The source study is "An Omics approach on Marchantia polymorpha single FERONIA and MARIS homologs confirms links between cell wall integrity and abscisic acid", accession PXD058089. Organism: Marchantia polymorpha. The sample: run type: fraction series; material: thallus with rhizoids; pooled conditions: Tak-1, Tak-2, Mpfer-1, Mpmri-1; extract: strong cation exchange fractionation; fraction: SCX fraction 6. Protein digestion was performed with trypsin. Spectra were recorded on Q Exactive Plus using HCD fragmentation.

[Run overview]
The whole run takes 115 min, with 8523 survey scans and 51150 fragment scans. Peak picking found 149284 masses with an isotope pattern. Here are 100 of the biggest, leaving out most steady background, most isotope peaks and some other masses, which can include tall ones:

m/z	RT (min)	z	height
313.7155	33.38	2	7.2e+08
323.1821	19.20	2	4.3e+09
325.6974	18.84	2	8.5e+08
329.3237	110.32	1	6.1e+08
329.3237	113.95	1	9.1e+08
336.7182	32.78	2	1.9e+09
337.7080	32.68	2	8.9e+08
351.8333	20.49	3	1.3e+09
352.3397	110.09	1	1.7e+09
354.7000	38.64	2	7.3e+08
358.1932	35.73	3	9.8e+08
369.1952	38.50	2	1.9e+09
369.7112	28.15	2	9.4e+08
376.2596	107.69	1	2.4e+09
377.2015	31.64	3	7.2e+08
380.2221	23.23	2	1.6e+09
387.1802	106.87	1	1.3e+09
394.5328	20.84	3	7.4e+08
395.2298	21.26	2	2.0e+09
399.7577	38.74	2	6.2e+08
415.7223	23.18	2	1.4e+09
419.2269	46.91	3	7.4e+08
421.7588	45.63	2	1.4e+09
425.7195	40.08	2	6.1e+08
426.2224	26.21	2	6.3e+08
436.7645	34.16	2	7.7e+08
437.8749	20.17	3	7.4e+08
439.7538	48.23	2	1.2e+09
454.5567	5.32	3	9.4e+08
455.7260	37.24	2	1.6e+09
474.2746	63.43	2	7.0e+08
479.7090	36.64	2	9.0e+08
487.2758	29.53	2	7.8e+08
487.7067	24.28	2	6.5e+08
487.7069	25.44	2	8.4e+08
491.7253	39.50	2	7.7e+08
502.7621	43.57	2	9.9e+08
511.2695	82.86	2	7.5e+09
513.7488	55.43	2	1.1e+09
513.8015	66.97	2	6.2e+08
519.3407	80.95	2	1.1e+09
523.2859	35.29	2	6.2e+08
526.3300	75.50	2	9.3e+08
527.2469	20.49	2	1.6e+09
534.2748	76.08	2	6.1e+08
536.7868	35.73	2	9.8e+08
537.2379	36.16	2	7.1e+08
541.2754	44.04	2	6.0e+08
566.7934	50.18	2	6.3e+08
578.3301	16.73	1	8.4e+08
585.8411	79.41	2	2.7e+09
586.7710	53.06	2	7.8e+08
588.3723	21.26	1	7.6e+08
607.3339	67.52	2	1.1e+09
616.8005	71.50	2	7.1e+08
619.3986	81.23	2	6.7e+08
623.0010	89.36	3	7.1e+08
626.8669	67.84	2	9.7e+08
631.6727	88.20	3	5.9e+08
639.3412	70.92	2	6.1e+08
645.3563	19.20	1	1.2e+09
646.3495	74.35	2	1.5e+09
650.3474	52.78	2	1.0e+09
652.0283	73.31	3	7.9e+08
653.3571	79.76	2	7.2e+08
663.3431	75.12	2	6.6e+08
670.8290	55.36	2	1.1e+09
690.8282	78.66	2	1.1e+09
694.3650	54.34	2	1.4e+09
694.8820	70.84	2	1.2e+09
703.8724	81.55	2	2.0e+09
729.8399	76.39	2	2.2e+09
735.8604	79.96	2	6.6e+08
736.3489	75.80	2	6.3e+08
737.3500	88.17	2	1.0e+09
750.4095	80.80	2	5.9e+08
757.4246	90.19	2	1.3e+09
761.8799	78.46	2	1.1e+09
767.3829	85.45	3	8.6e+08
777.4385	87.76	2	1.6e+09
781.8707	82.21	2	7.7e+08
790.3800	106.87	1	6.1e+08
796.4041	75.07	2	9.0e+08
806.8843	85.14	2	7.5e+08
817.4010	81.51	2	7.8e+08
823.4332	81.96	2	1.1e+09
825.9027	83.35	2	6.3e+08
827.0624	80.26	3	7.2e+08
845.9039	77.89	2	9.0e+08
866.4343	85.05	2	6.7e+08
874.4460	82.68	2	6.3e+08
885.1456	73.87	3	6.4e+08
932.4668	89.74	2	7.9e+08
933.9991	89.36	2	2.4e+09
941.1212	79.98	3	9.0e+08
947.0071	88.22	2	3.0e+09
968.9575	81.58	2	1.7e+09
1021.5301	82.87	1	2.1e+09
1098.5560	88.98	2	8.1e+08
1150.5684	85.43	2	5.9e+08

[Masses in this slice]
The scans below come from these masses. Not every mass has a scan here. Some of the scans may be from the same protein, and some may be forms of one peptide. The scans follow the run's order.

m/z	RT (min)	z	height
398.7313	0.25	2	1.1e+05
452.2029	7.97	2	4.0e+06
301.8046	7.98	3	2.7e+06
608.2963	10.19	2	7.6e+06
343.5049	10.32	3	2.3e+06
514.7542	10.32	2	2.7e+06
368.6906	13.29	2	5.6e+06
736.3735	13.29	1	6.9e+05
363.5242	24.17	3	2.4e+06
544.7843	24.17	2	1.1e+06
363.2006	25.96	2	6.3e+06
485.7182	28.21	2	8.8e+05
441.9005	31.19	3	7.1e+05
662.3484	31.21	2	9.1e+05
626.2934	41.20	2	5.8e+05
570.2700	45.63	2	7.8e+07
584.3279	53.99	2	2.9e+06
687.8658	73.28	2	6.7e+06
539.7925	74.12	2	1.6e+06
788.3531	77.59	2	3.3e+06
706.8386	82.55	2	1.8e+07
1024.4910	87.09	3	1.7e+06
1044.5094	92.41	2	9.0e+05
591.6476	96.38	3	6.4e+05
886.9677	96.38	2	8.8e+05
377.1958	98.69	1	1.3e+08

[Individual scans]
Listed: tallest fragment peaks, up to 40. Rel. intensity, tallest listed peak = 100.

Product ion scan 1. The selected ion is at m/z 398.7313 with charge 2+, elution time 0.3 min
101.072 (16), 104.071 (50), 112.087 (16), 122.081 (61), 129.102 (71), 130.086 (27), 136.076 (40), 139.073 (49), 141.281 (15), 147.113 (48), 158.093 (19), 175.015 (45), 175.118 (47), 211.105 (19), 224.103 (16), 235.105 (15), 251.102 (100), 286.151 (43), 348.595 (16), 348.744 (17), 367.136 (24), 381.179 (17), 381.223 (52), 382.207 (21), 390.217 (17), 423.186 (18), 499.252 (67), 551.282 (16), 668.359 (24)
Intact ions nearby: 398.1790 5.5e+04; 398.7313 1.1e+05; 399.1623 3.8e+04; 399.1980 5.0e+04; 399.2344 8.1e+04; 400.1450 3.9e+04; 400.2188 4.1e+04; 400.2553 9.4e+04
Peptide call: no peptide assigned

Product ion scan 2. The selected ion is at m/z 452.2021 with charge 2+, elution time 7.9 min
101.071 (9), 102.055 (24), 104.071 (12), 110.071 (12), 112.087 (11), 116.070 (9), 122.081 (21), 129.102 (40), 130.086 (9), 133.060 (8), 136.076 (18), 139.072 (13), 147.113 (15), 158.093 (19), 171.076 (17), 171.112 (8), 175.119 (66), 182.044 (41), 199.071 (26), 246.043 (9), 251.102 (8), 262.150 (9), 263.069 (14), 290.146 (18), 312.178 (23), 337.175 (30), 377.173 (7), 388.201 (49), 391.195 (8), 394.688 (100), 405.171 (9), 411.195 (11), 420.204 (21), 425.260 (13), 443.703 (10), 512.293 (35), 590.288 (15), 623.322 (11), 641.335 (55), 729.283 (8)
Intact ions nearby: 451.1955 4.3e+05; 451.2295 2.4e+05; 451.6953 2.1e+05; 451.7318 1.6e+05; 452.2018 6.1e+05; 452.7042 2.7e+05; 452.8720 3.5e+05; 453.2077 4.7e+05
Peptide call: DM(ox)ESIHR
Posterior probability: 0.99
Annotated peaks: 102.06 is immonium E, 110.07 is immonium H, 112.09 is immonium R-NH3, 158.09 is y1-NH3+, 175.12 is y1+, 199.07 is b2-CH4SO+, 263.07 is b2+, 312.18 is y2+, 394.69 is y6++, 420.20 is p-CH4SO++, 425.26 is y3+, 512.29 is y4+, 623.32 is y5-H2O+, 641.34 is y5+, 729.28 is b6+

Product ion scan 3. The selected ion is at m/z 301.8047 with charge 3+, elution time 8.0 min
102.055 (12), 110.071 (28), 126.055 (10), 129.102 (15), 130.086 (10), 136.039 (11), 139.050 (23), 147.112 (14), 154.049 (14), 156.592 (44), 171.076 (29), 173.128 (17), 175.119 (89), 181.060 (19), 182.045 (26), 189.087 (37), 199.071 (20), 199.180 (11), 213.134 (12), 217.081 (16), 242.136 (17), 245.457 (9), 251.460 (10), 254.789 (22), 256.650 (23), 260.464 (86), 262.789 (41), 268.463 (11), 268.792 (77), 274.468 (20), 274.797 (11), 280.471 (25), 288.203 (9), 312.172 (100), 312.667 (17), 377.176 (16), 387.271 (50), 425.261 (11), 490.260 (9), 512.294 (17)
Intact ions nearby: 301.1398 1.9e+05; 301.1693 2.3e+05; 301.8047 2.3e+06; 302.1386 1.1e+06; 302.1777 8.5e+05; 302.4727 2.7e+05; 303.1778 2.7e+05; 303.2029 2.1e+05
Same neutral mass as scan 2, at another charge and at about the same time. The peaks in common include that scan's y1+, y3+ and y4+.
Peptide call: DM(ox)ESIHR
Posterior probability: 0.98
Annotated peaks: 102.06 is immonium E, 110.07 is immonium H, 156.59 is y2++, 175.12 is y1+, 199.07 is b2-CH4SO+, 213.13 is y3++, 256.65 is y4++, 280.47 is p-CH4SO+++, 425.26 is y3+, 512.29 is y4+

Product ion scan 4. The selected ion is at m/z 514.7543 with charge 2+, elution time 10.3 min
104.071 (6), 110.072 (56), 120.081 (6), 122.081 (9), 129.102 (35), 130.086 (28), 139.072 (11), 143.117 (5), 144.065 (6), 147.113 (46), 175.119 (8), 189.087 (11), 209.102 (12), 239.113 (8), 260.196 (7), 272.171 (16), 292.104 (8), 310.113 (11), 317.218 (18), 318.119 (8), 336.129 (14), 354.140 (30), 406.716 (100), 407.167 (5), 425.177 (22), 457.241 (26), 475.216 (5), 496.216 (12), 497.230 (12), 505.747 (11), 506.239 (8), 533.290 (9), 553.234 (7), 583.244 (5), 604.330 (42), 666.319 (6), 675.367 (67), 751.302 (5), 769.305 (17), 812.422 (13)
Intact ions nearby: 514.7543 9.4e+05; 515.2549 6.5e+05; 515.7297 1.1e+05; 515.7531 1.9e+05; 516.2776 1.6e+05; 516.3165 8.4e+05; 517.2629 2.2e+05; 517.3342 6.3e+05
Peptide call: DTHAASEGLK
Posterior probability: 0.99
Annotated peaks: 110.07 is immonium H, 129.10 is y1-H2O+, 130.09 is y1-NH3+, 147.11 is y1+, 189.09 is a2+, 209.10 is int(HA), 239.11 is int(TH), 260.20 is y2+, 317.22 is y3+, 336.13 is b3-H2O+, 354.14 is b3+, 406.72 is y8++, 407.17 is b4-H2O+, 425.18 is b4+, 457.24 is y9++, 496.22 is b5+, 505.75 is p-H2O++, 506.24 is p-NH3++, 533.29 is y5+, 583.24 is b6+, 604.33 is y6+, 675.37 is y7+, 751.30 is b8-H2O+, 769.31 is b8+, 812.42 is y8+

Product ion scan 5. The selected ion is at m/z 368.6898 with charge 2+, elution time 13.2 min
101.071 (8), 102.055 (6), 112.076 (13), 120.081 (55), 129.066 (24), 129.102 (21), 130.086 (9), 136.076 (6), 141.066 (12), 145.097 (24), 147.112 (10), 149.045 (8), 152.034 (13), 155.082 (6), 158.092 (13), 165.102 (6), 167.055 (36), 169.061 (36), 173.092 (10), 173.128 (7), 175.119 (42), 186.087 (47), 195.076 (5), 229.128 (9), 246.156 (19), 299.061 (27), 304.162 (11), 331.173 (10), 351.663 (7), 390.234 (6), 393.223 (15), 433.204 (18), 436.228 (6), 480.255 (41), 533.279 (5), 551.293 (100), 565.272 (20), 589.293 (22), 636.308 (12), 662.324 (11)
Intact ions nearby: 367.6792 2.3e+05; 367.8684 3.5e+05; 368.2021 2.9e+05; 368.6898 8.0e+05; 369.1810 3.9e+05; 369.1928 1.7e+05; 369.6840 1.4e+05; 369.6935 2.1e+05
Peptide call: GQASFAR
Posterior probability: 0.95
Annotated peaks: 101.07 is immonium Q, 120.08 is immonium F, 158.09 is a2+, 169.06 is b2-NH3+, 175.12 is y1+, 186.09 is b2+, 229.13 is a3+, 246.16 is y2+, 331.17 is y6-H2O++, 393.22 is y3+, 480.26 is y4+, 533.28 is y5-H2O+, 551.29 is y5+, 662.32 is y6-NH3+

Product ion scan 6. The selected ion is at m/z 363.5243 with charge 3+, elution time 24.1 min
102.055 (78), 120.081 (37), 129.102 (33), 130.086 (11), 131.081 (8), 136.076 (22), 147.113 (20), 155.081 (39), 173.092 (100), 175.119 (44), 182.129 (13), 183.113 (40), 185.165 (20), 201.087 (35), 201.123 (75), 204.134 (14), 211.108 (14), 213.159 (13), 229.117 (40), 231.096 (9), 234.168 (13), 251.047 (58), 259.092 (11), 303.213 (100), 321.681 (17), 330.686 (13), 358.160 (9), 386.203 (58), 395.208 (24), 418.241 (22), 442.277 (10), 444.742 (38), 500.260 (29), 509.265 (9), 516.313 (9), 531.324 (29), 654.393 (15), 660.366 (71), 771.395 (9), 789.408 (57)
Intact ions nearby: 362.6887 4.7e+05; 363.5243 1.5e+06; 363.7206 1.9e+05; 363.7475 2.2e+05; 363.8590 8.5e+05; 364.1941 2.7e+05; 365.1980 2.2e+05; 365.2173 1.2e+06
Peptide call: AEVEELDKR
Posterior probability: 0.99
Annotated peaks: 102.06 is immonium E, 173.09 is a2+, 175.12 is y1+, 201.09 is b2+, 201.12 is int(EV-CO), 211.11 is int(EV-H2O), 229.12 is int(EV), 231.10 is int(EE-CO), 259.09 is int(EE), 303.21 is y2+, 321.68 is y5-H2O++, 330.69 is y5++, 358.16 is int(EVE), 386.20 is y6-H2O++, 395.21 is y6++, 418.24 is y3+, 444.74 is y7++, 500.26 is y8-H2O++, 509.27 is y8++, 531.32 is y4+, 660.37 is y5+, 771.40 is y6-H2O+, 789.41 is y6+

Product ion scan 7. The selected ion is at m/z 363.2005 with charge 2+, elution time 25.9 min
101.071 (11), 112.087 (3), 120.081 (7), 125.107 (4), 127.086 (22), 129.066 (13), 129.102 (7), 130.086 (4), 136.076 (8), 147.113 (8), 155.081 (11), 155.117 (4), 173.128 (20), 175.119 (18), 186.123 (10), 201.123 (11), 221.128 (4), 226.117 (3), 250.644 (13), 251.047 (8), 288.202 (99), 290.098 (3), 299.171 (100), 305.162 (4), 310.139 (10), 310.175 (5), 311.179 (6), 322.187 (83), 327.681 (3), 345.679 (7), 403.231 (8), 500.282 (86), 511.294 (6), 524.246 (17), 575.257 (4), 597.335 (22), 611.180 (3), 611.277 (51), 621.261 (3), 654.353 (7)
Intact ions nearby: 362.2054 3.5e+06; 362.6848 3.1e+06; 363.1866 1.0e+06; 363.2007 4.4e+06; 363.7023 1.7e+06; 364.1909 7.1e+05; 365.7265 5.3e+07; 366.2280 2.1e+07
Peptide call: AGPPDIR
Posterior probability: 0.99
Annotated peaks: 101.07 is a2+, 112.09 is immonium R-NH3, 127.09 is int(GP-CO), 129.07 is b2+, 155.08 is int(GP), 175.12 is y1+, 226.12 is b3+, 250.64 is y4++, 288.20 is y2+, 299.17 is y5++, 305.16 is b4-H2O+, 310.14 is int(PPD), 327.68 is y6++, 403.23 is y3+, 500.28 is y4+, 597.34 is y5+, 654.35 is y6+

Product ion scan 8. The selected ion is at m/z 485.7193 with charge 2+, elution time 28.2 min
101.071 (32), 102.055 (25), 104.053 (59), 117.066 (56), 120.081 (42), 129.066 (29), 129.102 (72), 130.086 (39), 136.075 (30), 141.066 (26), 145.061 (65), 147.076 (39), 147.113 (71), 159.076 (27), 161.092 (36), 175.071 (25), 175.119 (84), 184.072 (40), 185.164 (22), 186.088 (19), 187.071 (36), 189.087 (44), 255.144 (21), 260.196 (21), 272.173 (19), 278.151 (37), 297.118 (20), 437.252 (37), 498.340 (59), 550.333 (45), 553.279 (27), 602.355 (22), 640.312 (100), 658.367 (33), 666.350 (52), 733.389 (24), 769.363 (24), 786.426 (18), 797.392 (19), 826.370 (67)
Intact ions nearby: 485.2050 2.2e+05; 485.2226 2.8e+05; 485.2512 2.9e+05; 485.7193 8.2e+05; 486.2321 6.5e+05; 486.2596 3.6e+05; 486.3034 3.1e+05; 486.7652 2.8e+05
Peptide call: GSGESFQMK
Posterior probability: 0.99
Annotated peaks: 101.07 is immonium Q, 102.06 is immonium E, 104.05 is immonium M, 117.07 is a2+, 120.08 is immonium F, 129.10 is y1-H2O+, 130.09 is y1-NH3+, 145.06 is b2+, 147.11 is y1+, 159.08 is int(GE-CO), 184.07 is b3-H2O+, 187.07 is int(GE), 278.15 is y2+, 553.28 is y4+, 640.31 is y5+, 826.37 is y7+

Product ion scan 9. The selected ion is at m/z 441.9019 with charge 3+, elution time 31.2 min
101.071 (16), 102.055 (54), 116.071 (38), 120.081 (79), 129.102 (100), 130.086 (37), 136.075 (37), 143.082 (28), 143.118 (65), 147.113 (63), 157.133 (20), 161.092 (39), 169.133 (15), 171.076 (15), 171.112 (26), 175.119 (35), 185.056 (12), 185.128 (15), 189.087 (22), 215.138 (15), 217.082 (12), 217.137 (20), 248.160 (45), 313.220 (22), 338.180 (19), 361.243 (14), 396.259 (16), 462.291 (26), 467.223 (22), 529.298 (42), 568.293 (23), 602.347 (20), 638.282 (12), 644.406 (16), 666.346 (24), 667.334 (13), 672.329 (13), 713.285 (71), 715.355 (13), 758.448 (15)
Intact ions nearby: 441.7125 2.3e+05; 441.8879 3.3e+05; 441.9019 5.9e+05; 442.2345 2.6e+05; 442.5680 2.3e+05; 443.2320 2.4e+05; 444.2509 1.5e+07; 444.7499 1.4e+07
Peptide call: KALTDEGM(ox)TLTK
Posterior probability: 0.90
Annotated peaks: 102.06 is immonium E, 116.07 is y2-NH3++, 129.10 is y1-H2O+, 130.09 is y1-NH3+, 147.11 is y1+, 248.16 is y2+, 313.22 is b3+, 361.24 is y3+, 396.26 is b4-H2O+, 462.29 is y4+, 529.30 is b5+, 602.35 is y6-CH4SO+, 666.35 is y6+, 715.36 is b7+

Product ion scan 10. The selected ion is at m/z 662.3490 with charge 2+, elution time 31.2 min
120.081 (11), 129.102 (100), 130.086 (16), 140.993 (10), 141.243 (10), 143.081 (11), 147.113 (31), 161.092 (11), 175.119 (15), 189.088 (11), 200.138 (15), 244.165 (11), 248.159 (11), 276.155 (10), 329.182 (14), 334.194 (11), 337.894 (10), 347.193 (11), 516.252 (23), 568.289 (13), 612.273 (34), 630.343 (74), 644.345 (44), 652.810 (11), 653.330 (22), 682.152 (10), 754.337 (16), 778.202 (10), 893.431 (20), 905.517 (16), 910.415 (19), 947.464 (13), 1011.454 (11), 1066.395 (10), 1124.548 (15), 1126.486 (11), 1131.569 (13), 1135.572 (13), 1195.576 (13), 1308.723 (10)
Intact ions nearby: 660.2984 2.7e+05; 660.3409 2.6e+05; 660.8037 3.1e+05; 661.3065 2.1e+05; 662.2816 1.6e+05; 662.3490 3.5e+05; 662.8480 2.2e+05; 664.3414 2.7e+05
Peptide call: KALTDEGM(ox)TLTK
Posterior probability: 0.90
Annotated peaks: 129.10 is y1-H2O+, 130.09 is y1-NH3+, 147.11 is y1+, 200.14 is b2+, 248.16 is y2+, 630.34 is p-CH4SO++, 653.33 is p-H2O++, 910.42 is y8+, 947.46 is y9-CH4SO+, 1011.45 is y9+, 1124.55 is y10+, 1195.58 is y11+

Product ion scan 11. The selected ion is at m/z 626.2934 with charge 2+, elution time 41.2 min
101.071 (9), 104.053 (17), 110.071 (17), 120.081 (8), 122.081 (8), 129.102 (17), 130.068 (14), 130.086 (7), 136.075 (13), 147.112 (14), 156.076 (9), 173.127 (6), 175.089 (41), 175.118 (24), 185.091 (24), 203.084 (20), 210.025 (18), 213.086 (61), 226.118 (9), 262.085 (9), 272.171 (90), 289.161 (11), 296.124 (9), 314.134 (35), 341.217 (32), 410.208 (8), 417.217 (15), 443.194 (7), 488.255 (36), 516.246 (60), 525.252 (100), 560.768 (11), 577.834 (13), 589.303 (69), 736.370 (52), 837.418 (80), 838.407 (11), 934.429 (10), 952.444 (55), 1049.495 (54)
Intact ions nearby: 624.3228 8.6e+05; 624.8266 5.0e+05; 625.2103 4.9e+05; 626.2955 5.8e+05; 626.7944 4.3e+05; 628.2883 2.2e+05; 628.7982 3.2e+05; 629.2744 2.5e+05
Peptide call: MAPDTFTAQNR
Posterior probability: 0.99
Annotated peaks: 101.07 is immonium Q, 104.05 is immonium M, 120.08 is immonium F, 175.09 is a2+, 175.12 is y1+, 185.09 is int(PD-CO), 203.08 is b2+, 213.09 is int(PD), 289.16 is y2+, 296.12 is int(PDT-H2O), 314.13 is int(PDT), 410.21 is y7-H2O++, 417.22 is y3+, 488.26 is y4+, 516.25 is y9-H2O++, 525.25 is y9++, 560.77 is y10++, 589.30 is y5+, 736.37 is y6+, 837.42 is y7+, 934.43 is y8-H2O+, 952.44 is y8+, 1049.50 is y9+

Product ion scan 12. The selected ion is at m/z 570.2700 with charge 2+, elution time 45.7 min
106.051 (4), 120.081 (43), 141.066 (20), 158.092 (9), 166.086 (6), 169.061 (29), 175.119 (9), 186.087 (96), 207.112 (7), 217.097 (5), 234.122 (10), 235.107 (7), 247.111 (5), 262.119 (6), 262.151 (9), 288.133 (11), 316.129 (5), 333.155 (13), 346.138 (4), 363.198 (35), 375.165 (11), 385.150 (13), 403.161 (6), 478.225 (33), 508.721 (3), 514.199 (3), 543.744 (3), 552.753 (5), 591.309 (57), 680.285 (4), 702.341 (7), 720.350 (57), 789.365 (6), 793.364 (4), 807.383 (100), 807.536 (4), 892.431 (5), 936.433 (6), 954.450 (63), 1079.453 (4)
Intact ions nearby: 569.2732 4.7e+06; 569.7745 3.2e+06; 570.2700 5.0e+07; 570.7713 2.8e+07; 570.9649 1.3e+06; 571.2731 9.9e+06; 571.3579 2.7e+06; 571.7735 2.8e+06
Peptide call: ANFSELDTSR
Posterior probability: 0.99
Annotated peaks: 120.08 is immonium F, 158.09 is a2+, 169.06 is b2-NH3+, 175.12 is y1+, 186.09 is b2+, 207.11 is int(FS-CO), 217.10 is int(FS-H2O), 234.12 is int(NF-CO), 235.11 is int(FS), 262.12 is int(NF), 262.15 is y2+, 316.13 is b3-NH3+, 333.16 is b3+, 363.20 is y3+, 403.16 is b4-NH3+, 478.23 is y4+, 591.31 is y5+, 702.34 is y6-H2O+, 720.35 is y6+, 789.37 is y7-H2O+, 807.38 is y7+, 936.43 is y8-H2O+, 954.45 is y8+

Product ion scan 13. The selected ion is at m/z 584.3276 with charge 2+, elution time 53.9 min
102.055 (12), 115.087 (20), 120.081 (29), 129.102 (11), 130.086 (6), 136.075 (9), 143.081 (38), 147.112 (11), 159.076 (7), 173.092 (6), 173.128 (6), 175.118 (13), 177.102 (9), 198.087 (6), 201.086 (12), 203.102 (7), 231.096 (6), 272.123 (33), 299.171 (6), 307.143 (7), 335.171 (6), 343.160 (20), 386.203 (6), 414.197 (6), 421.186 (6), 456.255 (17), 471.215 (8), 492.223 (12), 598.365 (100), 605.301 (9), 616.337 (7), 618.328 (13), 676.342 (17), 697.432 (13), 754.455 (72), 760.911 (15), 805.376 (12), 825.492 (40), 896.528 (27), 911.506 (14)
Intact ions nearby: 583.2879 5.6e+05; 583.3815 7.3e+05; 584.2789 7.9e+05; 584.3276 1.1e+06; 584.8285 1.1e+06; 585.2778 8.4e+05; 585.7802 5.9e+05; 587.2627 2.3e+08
Peptide call: AAEAAGVPVNLR
Posterior probability: 0.99
Annotated peaks: 102.06 is immonium E, 115.09 is a2+, 143.08 is b2+, 173.09 is int(AE-CO), 175.12 is y1+, 201.09 is int(AE), 272.12 is b3+, 299.17 is int(AAGV), 343.16 is b4+, 386.20 is a5+, 414.20 is b5+, 471.22 is b6+, 598.37 is y5+, 697.43 is y6+, 754.46 is y7+, 825.49 is y8+, 896.53 is y9+
Probably mixed in: GTGFEALANC(cam)K [z=2] - 147.11 is y1+, 159.08 is b2+, 307.14 is y2+, 421.19 is y3+, 492.22 is y4+, 605.30 is y5+, 676.34 is y6+

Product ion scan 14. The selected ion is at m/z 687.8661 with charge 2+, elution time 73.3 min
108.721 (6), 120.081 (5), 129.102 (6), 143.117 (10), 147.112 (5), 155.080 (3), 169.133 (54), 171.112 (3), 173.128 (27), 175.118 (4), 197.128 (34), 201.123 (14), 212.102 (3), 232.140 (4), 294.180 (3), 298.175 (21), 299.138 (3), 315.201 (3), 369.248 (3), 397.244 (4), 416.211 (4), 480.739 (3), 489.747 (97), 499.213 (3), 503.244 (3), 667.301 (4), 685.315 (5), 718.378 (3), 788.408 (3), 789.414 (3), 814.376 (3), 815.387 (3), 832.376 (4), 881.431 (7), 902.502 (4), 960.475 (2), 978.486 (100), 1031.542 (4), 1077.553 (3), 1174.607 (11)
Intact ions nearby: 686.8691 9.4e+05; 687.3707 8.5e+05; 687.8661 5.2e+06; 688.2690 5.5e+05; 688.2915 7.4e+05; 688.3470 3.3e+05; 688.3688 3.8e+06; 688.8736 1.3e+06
Peptide call: SLPVPGSEQSVFK
Posterior probability: 0.99
Annotated peaks: 120.08 is immonium F, 129.10 is y1-H2O+, 147.11 is y1+, 155.08 is int(PG), 169.13 is int(PV-CO), 173.13 is a2+, 197.13 is int(PV), 201.12 is b2+, 294.18 is y2+, 298.18 is b3+, 369.25 is a4+, 397.24 is b4+, 480.74 is y9-H2O++, 489.75 is y9++, 499.21 is int(PGSEQ), 881.43 is y8+, 960.48 is y9-H2O+, 978.49 is y9+, 1077.55 is y10+, 1174.61 is y11+

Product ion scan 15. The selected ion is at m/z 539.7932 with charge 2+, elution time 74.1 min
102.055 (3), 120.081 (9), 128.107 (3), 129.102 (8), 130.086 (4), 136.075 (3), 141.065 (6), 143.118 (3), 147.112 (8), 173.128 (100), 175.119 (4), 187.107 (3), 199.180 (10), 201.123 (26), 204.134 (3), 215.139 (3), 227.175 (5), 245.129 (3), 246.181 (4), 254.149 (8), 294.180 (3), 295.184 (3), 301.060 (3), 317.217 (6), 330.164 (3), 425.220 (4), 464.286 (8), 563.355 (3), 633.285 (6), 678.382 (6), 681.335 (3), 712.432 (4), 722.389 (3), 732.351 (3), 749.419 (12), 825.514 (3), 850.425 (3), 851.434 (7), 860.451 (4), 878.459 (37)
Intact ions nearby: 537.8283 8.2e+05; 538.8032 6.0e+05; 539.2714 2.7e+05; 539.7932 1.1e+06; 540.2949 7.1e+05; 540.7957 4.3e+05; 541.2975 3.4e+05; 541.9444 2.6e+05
Peptide call: SIEADVFAVK
Posterior probability: 0.99
Annotated peaks: 102.06 is immonium E, 120.08 is immonium F, 129.10 is y1-H2O+, 130.09 is y1-NH3+, 147.11 is y1+, 173.13 is a2+, 201.12 is b2+, 246.18 is y2+, 317.22 is y3+, 330.16 is b3+, 464.29 is y4+, 563.36 is y5+, 678.38 is y6+, 749.42 is y7+, 860.45 is y8-H2O+, 878.46 is y8+

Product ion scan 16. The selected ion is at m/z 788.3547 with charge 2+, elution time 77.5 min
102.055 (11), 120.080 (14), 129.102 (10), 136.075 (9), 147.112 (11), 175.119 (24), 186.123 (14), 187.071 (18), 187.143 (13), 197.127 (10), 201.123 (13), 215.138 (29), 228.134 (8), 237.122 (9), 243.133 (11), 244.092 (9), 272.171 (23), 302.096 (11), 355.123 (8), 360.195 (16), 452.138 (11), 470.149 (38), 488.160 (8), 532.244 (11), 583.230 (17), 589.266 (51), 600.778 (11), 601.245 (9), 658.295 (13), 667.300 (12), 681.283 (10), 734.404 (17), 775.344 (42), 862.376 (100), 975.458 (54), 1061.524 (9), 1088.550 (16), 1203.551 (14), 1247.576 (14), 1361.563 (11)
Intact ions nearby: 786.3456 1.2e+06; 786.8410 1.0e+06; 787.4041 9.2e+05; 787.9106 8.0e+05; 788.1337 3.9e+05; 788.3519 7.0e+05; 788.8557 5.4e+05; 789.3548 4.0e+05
Peptide call: EGGEDLLSWGGDANR
Posterior probability: 0.99
Annotated peaks: 102.06 is a1+, 175.12 is y1+, 187.07 is b2+, 201.12 is int(LS), 244.09 is b3+, 302.10 is int(GED), 355.12 is b4-H2O+, 360.20 is y3+, 470.15 is b5-H2O+, 488.16 is b5+, 532.24 is y5+, 583.23 is b6-H2O+, 589.27 is y6+, 601.25 is b6+, 658.30 is y12-NH3++, 775.34 is y7+, 862.38 is y8+, 975.46 is y9+, 1088.55 is y10+

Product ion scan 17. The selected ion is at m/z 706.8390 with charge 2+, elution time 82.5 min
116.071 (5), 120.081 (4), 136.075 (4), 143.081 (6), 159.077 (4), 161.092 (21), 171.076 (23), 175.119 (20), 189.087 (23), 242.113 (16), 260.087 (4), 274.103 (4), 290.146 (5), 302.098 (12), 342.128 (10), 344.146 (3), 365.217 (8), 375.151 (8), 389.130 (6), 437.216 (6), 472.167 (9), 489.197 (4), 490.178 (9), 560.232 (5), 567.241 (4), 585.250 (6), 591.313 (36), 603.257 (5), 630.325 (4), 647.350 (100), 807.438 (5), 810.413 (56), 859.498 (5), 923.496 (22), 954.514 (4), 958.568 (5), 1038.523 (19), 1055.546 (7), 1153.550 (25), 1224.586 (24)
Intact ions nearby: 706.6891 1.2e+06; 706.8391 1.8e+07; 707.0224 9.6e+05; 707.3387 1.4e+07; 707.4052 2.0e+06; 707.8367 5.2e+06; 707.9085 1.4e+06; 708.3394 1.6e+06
Peptide call: TSADDLYPLFDR
Posterior probability: 0.99
Annotated peaks: 120.08 is immonium F, 136.08 is immonium Y, 159.08 is int(SA), 161.09 is a2+, 171.08 is b2-H2O+, 175.12 is y1+, 189.09 is b2+, 242.11 is b3-H2O+, 274.10 is int(SAD), 290.15 is y2+, 302.10 is int(ADD), 344.15 is int(DDL), 375.15 is b4+, 389.13 is int(SADD), 437.22 is y3+, 472.17 is b5-H2O+, 490.18 is b5+, 585.25 is b6-H2O+, 603.26 is b6+, 630.33 is y5-NH3+, 647.35 is y5+, 810.41 is y6+, 923.50 is y7+, 1038.52 is y8+, 1153.55 is y9+, 1224.59 is y10+

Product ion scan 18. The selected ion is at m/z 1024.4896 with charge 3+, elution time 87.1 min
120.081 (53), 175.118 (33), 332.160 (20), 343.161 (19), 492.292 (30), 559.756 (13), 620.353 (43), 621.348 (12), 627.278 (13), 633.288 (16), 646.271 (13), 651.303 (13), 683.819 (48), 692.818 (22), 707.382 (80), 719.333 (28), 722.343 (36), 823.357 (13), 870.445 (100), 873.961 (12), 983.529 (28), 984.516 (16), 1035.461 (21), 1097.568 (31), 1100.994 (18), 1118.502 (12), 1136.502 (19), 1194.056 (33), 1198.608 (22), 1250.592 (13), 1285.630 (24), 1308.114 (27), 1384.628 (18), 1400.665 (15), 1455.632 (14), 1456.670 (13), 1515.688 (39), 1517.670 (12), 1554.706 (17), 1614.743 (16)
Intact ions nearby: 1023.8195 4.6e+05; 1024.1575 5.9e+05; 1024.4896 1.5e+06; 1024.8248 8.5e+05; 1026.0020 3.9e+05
Peptide call: IDGLHDAPSETFTAVDDSTNLYSGAGFIR with an M+2 precursor
Posterior probability: 0.99
Annotated peaks: 120.08 is immonium F, 175.12 is y1+, 492.29 is y4+, 559.76 is b11-H2O++, 620.35 is y6+, 633.29 is b6-H2O+, 651.30 is b6+, 683.82 is b13-H2O++, 692.82 is b13++, 707.38 is y7+, 719.33 is b14-H2O++, 722.34 is b7+, 870.45 is y8+, 983.53 is y9+, 1035.46 is b10+, 1097.57 is y10+, 1118.50 is b11-H2O+, 1136.50 is b11+, 1198.61 is y11+, 1285.63 is y12+, 1384.63 is b13+, 1400.67 is y13+, 1515.69 is y14+, 1554.71 is b15+, 1614.74 is y15+

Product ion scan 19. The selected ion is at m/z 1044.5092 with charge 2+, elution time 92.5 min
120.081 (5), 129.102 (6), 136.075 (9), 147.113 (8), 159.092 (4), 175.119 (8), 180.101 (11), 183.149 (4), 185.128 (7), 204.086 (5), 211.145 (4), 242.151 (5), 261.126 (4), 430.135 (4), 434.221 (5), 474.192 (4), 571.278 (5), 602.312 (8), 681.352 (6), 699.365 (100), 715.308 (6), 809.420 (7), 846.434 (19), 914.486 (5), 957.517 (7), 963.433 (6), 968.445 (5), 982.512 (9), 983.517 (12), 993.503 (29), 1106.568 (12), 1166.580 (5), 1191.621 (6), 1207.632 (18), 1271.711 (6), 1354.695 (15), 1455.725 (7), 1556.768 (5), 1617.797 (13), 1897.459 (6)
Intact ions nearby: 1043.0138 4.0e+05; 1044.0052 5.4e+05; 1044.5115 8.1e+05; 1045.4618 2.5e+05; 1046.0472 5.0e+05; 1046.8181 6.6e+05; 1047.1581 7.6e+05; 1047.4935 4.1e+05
Peptide call: ALGC(cam)ETTFTIFFPPAASEK with an M+1 precursor
Posterior probability: 0.99
Annotated peaks: 120.08 is immonium F, 129.10 is y1-H2O+, 147.11 is y1+, 185.13 is b2+, 242.15 is b3+, 434.22 is y4+, 602.31 is y6+, 681.35 is y7-H2O+, 699.37 is y7+, 715.31 is b7-H2O+, 846.43 is y8+, 963.43 is b9-H2O+, 993.50 is y9+, 1207.63 is y11+, 1354.70 is y12+

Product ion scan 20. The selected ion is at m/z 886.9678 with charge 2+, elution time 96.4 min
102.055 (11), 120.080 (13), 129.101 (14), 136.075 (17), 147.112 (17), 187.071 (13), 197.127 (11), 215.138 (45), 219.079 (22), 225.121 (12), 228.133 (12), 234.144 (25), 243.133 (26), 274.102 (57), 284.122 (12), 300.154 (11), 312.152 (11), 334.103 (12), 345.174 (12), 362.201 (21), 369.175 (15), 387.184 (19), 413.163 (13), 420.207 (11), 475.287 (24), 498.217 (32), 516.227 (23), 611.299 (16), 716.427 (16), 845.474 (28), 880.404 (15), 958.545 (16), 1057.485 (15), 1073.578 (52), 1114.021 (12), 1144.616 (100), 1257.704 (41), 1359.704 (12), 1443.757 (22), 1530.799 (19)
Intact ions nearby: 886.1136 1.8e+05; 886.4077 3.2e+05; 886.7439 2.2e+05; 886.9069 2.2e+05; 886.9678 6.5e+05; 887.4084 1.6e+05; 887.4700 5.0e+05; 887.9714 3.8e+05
Peptide call: ELSGEIADLEQLLQSK
Posterior probability: 0.99
Annotated peaks: 102.06 is a1+, 129.10 is y1-H2O+, 147.11 is y1+, 187.07 is int(GE), 215.14 is a2+, 225.12 is b2-H2O+, 234.14 is y2+, 243.13 is b2+, 274.10 is int(SGE), 300.15 is int(GEI), 312.15 is b3-H2O+, 345.17 is y3-NH3+, 362.20 is y3+, 369.18 is b4-H2O+, 387.18 is b4+, 475.29 is y4+, 498.22 is b5-H2O+, 516.23 is b5+, 611.30 is b6-H2O+, 716.43 is y6+, 845.47 is y7+, 958.55 is y8+, 1057.49 is b10+, 1073.58 is y9+, 1144.62 is y10+, 1257.70 is y11+, 1443.76 is y13+, 1530.80 is y14+

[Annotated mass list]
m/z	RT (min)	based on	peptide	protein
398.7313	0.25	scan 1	no label	-
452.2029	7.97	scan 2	DM(ox)ESIHR	RRM domain-containing protein (A0AAF6AWD2)
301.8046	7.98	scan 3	DM(ox)ESIHR	RRM domain-containing protein (A0AAF6AWD2)
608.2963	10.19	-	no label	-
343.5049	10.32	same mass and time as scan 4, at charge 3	DTHAASEGLK	DNA gyrase subunit A, chloroplastic/mitochondrial (A0A176WHT3)
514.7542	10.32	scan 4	DTHAASEGLK	DNA gyrase subunit A, chloroplastic/mitochondrial (A0A176WHT3)
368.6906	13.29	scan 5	GQASFAR	Altered inheritance of mitochondria protein 24, mitochondrial (A0AAF6BA37)
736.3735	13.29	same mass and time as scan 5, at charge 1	GQASFAR	Altered inheritance of mitochondria protein 24, mitochondrial (A0AAF6BA37)
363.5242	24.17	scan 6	AEVEELDKR	DNA gyrase subunit A, chloroplastic/mitochondrial (A0A176WHT3)
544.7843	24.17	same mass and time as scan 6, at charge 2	AEVEELDKR	DNA gyrase subunit A, chloroplastic/mitochondrial (A0A176WHT3)
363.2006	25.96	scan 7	AGPPDIR	RRM domain-containing protein (A0AAF6AWD2)
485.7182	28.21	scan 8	GSGESFQMK	Altered inheritance of mitochondria protein 24, mitochondrial (A0AAF6BA37)
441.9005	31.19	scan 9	KALTDEGM(ox)TLTK	Altered inheritance of mitochondria protein 24, mitochondrial (A0AAF6BA37)
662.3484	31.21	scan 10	KALTDEGM(ox)TLTK	Altered inheritance of mitochondria protein 24, mitochondrial (A0AAF6BA37)
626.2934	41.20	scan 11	MAPDTFTAQNR	DNA gyrase subunit A, chloroplastic/mitochondrial (A0A176WHT3)
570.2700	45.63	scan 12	ANFSELDTSR	S-formylglutathione hydrolase (A0AAF6BD28)
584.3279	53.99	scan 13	AAEAAGVPVNLR	S-formylglutathione hydrolase (A0AAF6BD28)
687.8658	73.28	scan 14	SLPVPGSEQSVFK	Importin N-terminal domain-containing protein (A0A2R6W2F2)
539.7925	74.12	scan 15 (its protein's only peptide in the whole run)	SIEADVFAVK	Uncharacterized protein (A0A176WDN3) (rests on one peptide)
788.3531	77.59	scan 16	EGGEDLLSWGGDANR	Importin N-terminal domain-containing protein (A0A2R6W2F2)
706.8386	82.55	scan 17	TSADDLYPLFDR	RRM domain-containing protein (A0AAF6AWD2)
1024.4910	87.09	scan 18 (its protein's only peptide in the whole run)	IDGLHDAPSETFTAVDDSTNLYSGAGFIR with an M+2 precursor	FAD-binding PCMH-type domain-containing protein (A0A176VUK3) (rests on one peptide)
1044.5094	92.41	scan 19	ALGC(cam)ETTFTIFFPPAASEK with an M+1 precursor	S-formylglutathione hydrolase (A0AAF6BD28)
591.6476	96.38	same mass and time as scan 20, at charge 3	ELSGEIADLEQLLQSK	DNA gyrase subunit A, chloroplastic/mitochondrial (A0A176WHT3)
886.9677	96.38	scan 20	ELSGEIADLEQLLQSK	DNA gyrase subunit A, chloroplastic/mitochondrial (A0A176WHT3)
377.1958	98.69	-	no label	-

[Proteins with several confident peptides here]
- Scans 2, 3, 7 and 17: 3 peptides of RRM domain-containing protein (Mp_3g01600, A0AAF6AWD2). These scans cover residues 7-13, 27-38 and 97-103 of its 370 residues.
- Scans 4, 6, 11 and 20: 4 peptides of DNA gyrase subunit A, chloroplastic/mitochondrial (AXG93_3218s1270, A0A176WHT3). These scans cover residues 383-391, 540-549, 584-599 and 657-667 of its 990 residues.
- Scans 5, 8, 9 and 10: 3 peptides of Altered inheritance of mitochondria protein 24, mitochondrial (Mp_4g15130, A0AAF6BA37). These scans cover residues 60-66, 80-91 and 213-221 of its 243 residues.
- Scans 12, 13 and 19: 3 peptides of S-formylglutathione hydrolase (Mp_4g23730, A0AAF6BD28). These scans cover residues 26-44, 134-143 and 243-254 of its 283 residues.
- Scans 14 and 16: 2 peptides of Importin N-terminal domain-containing protein (MARPO_0176s0015, A0A2R6W2F2). These scans cover residues 711-725 and 941-953 of its 1026 residues.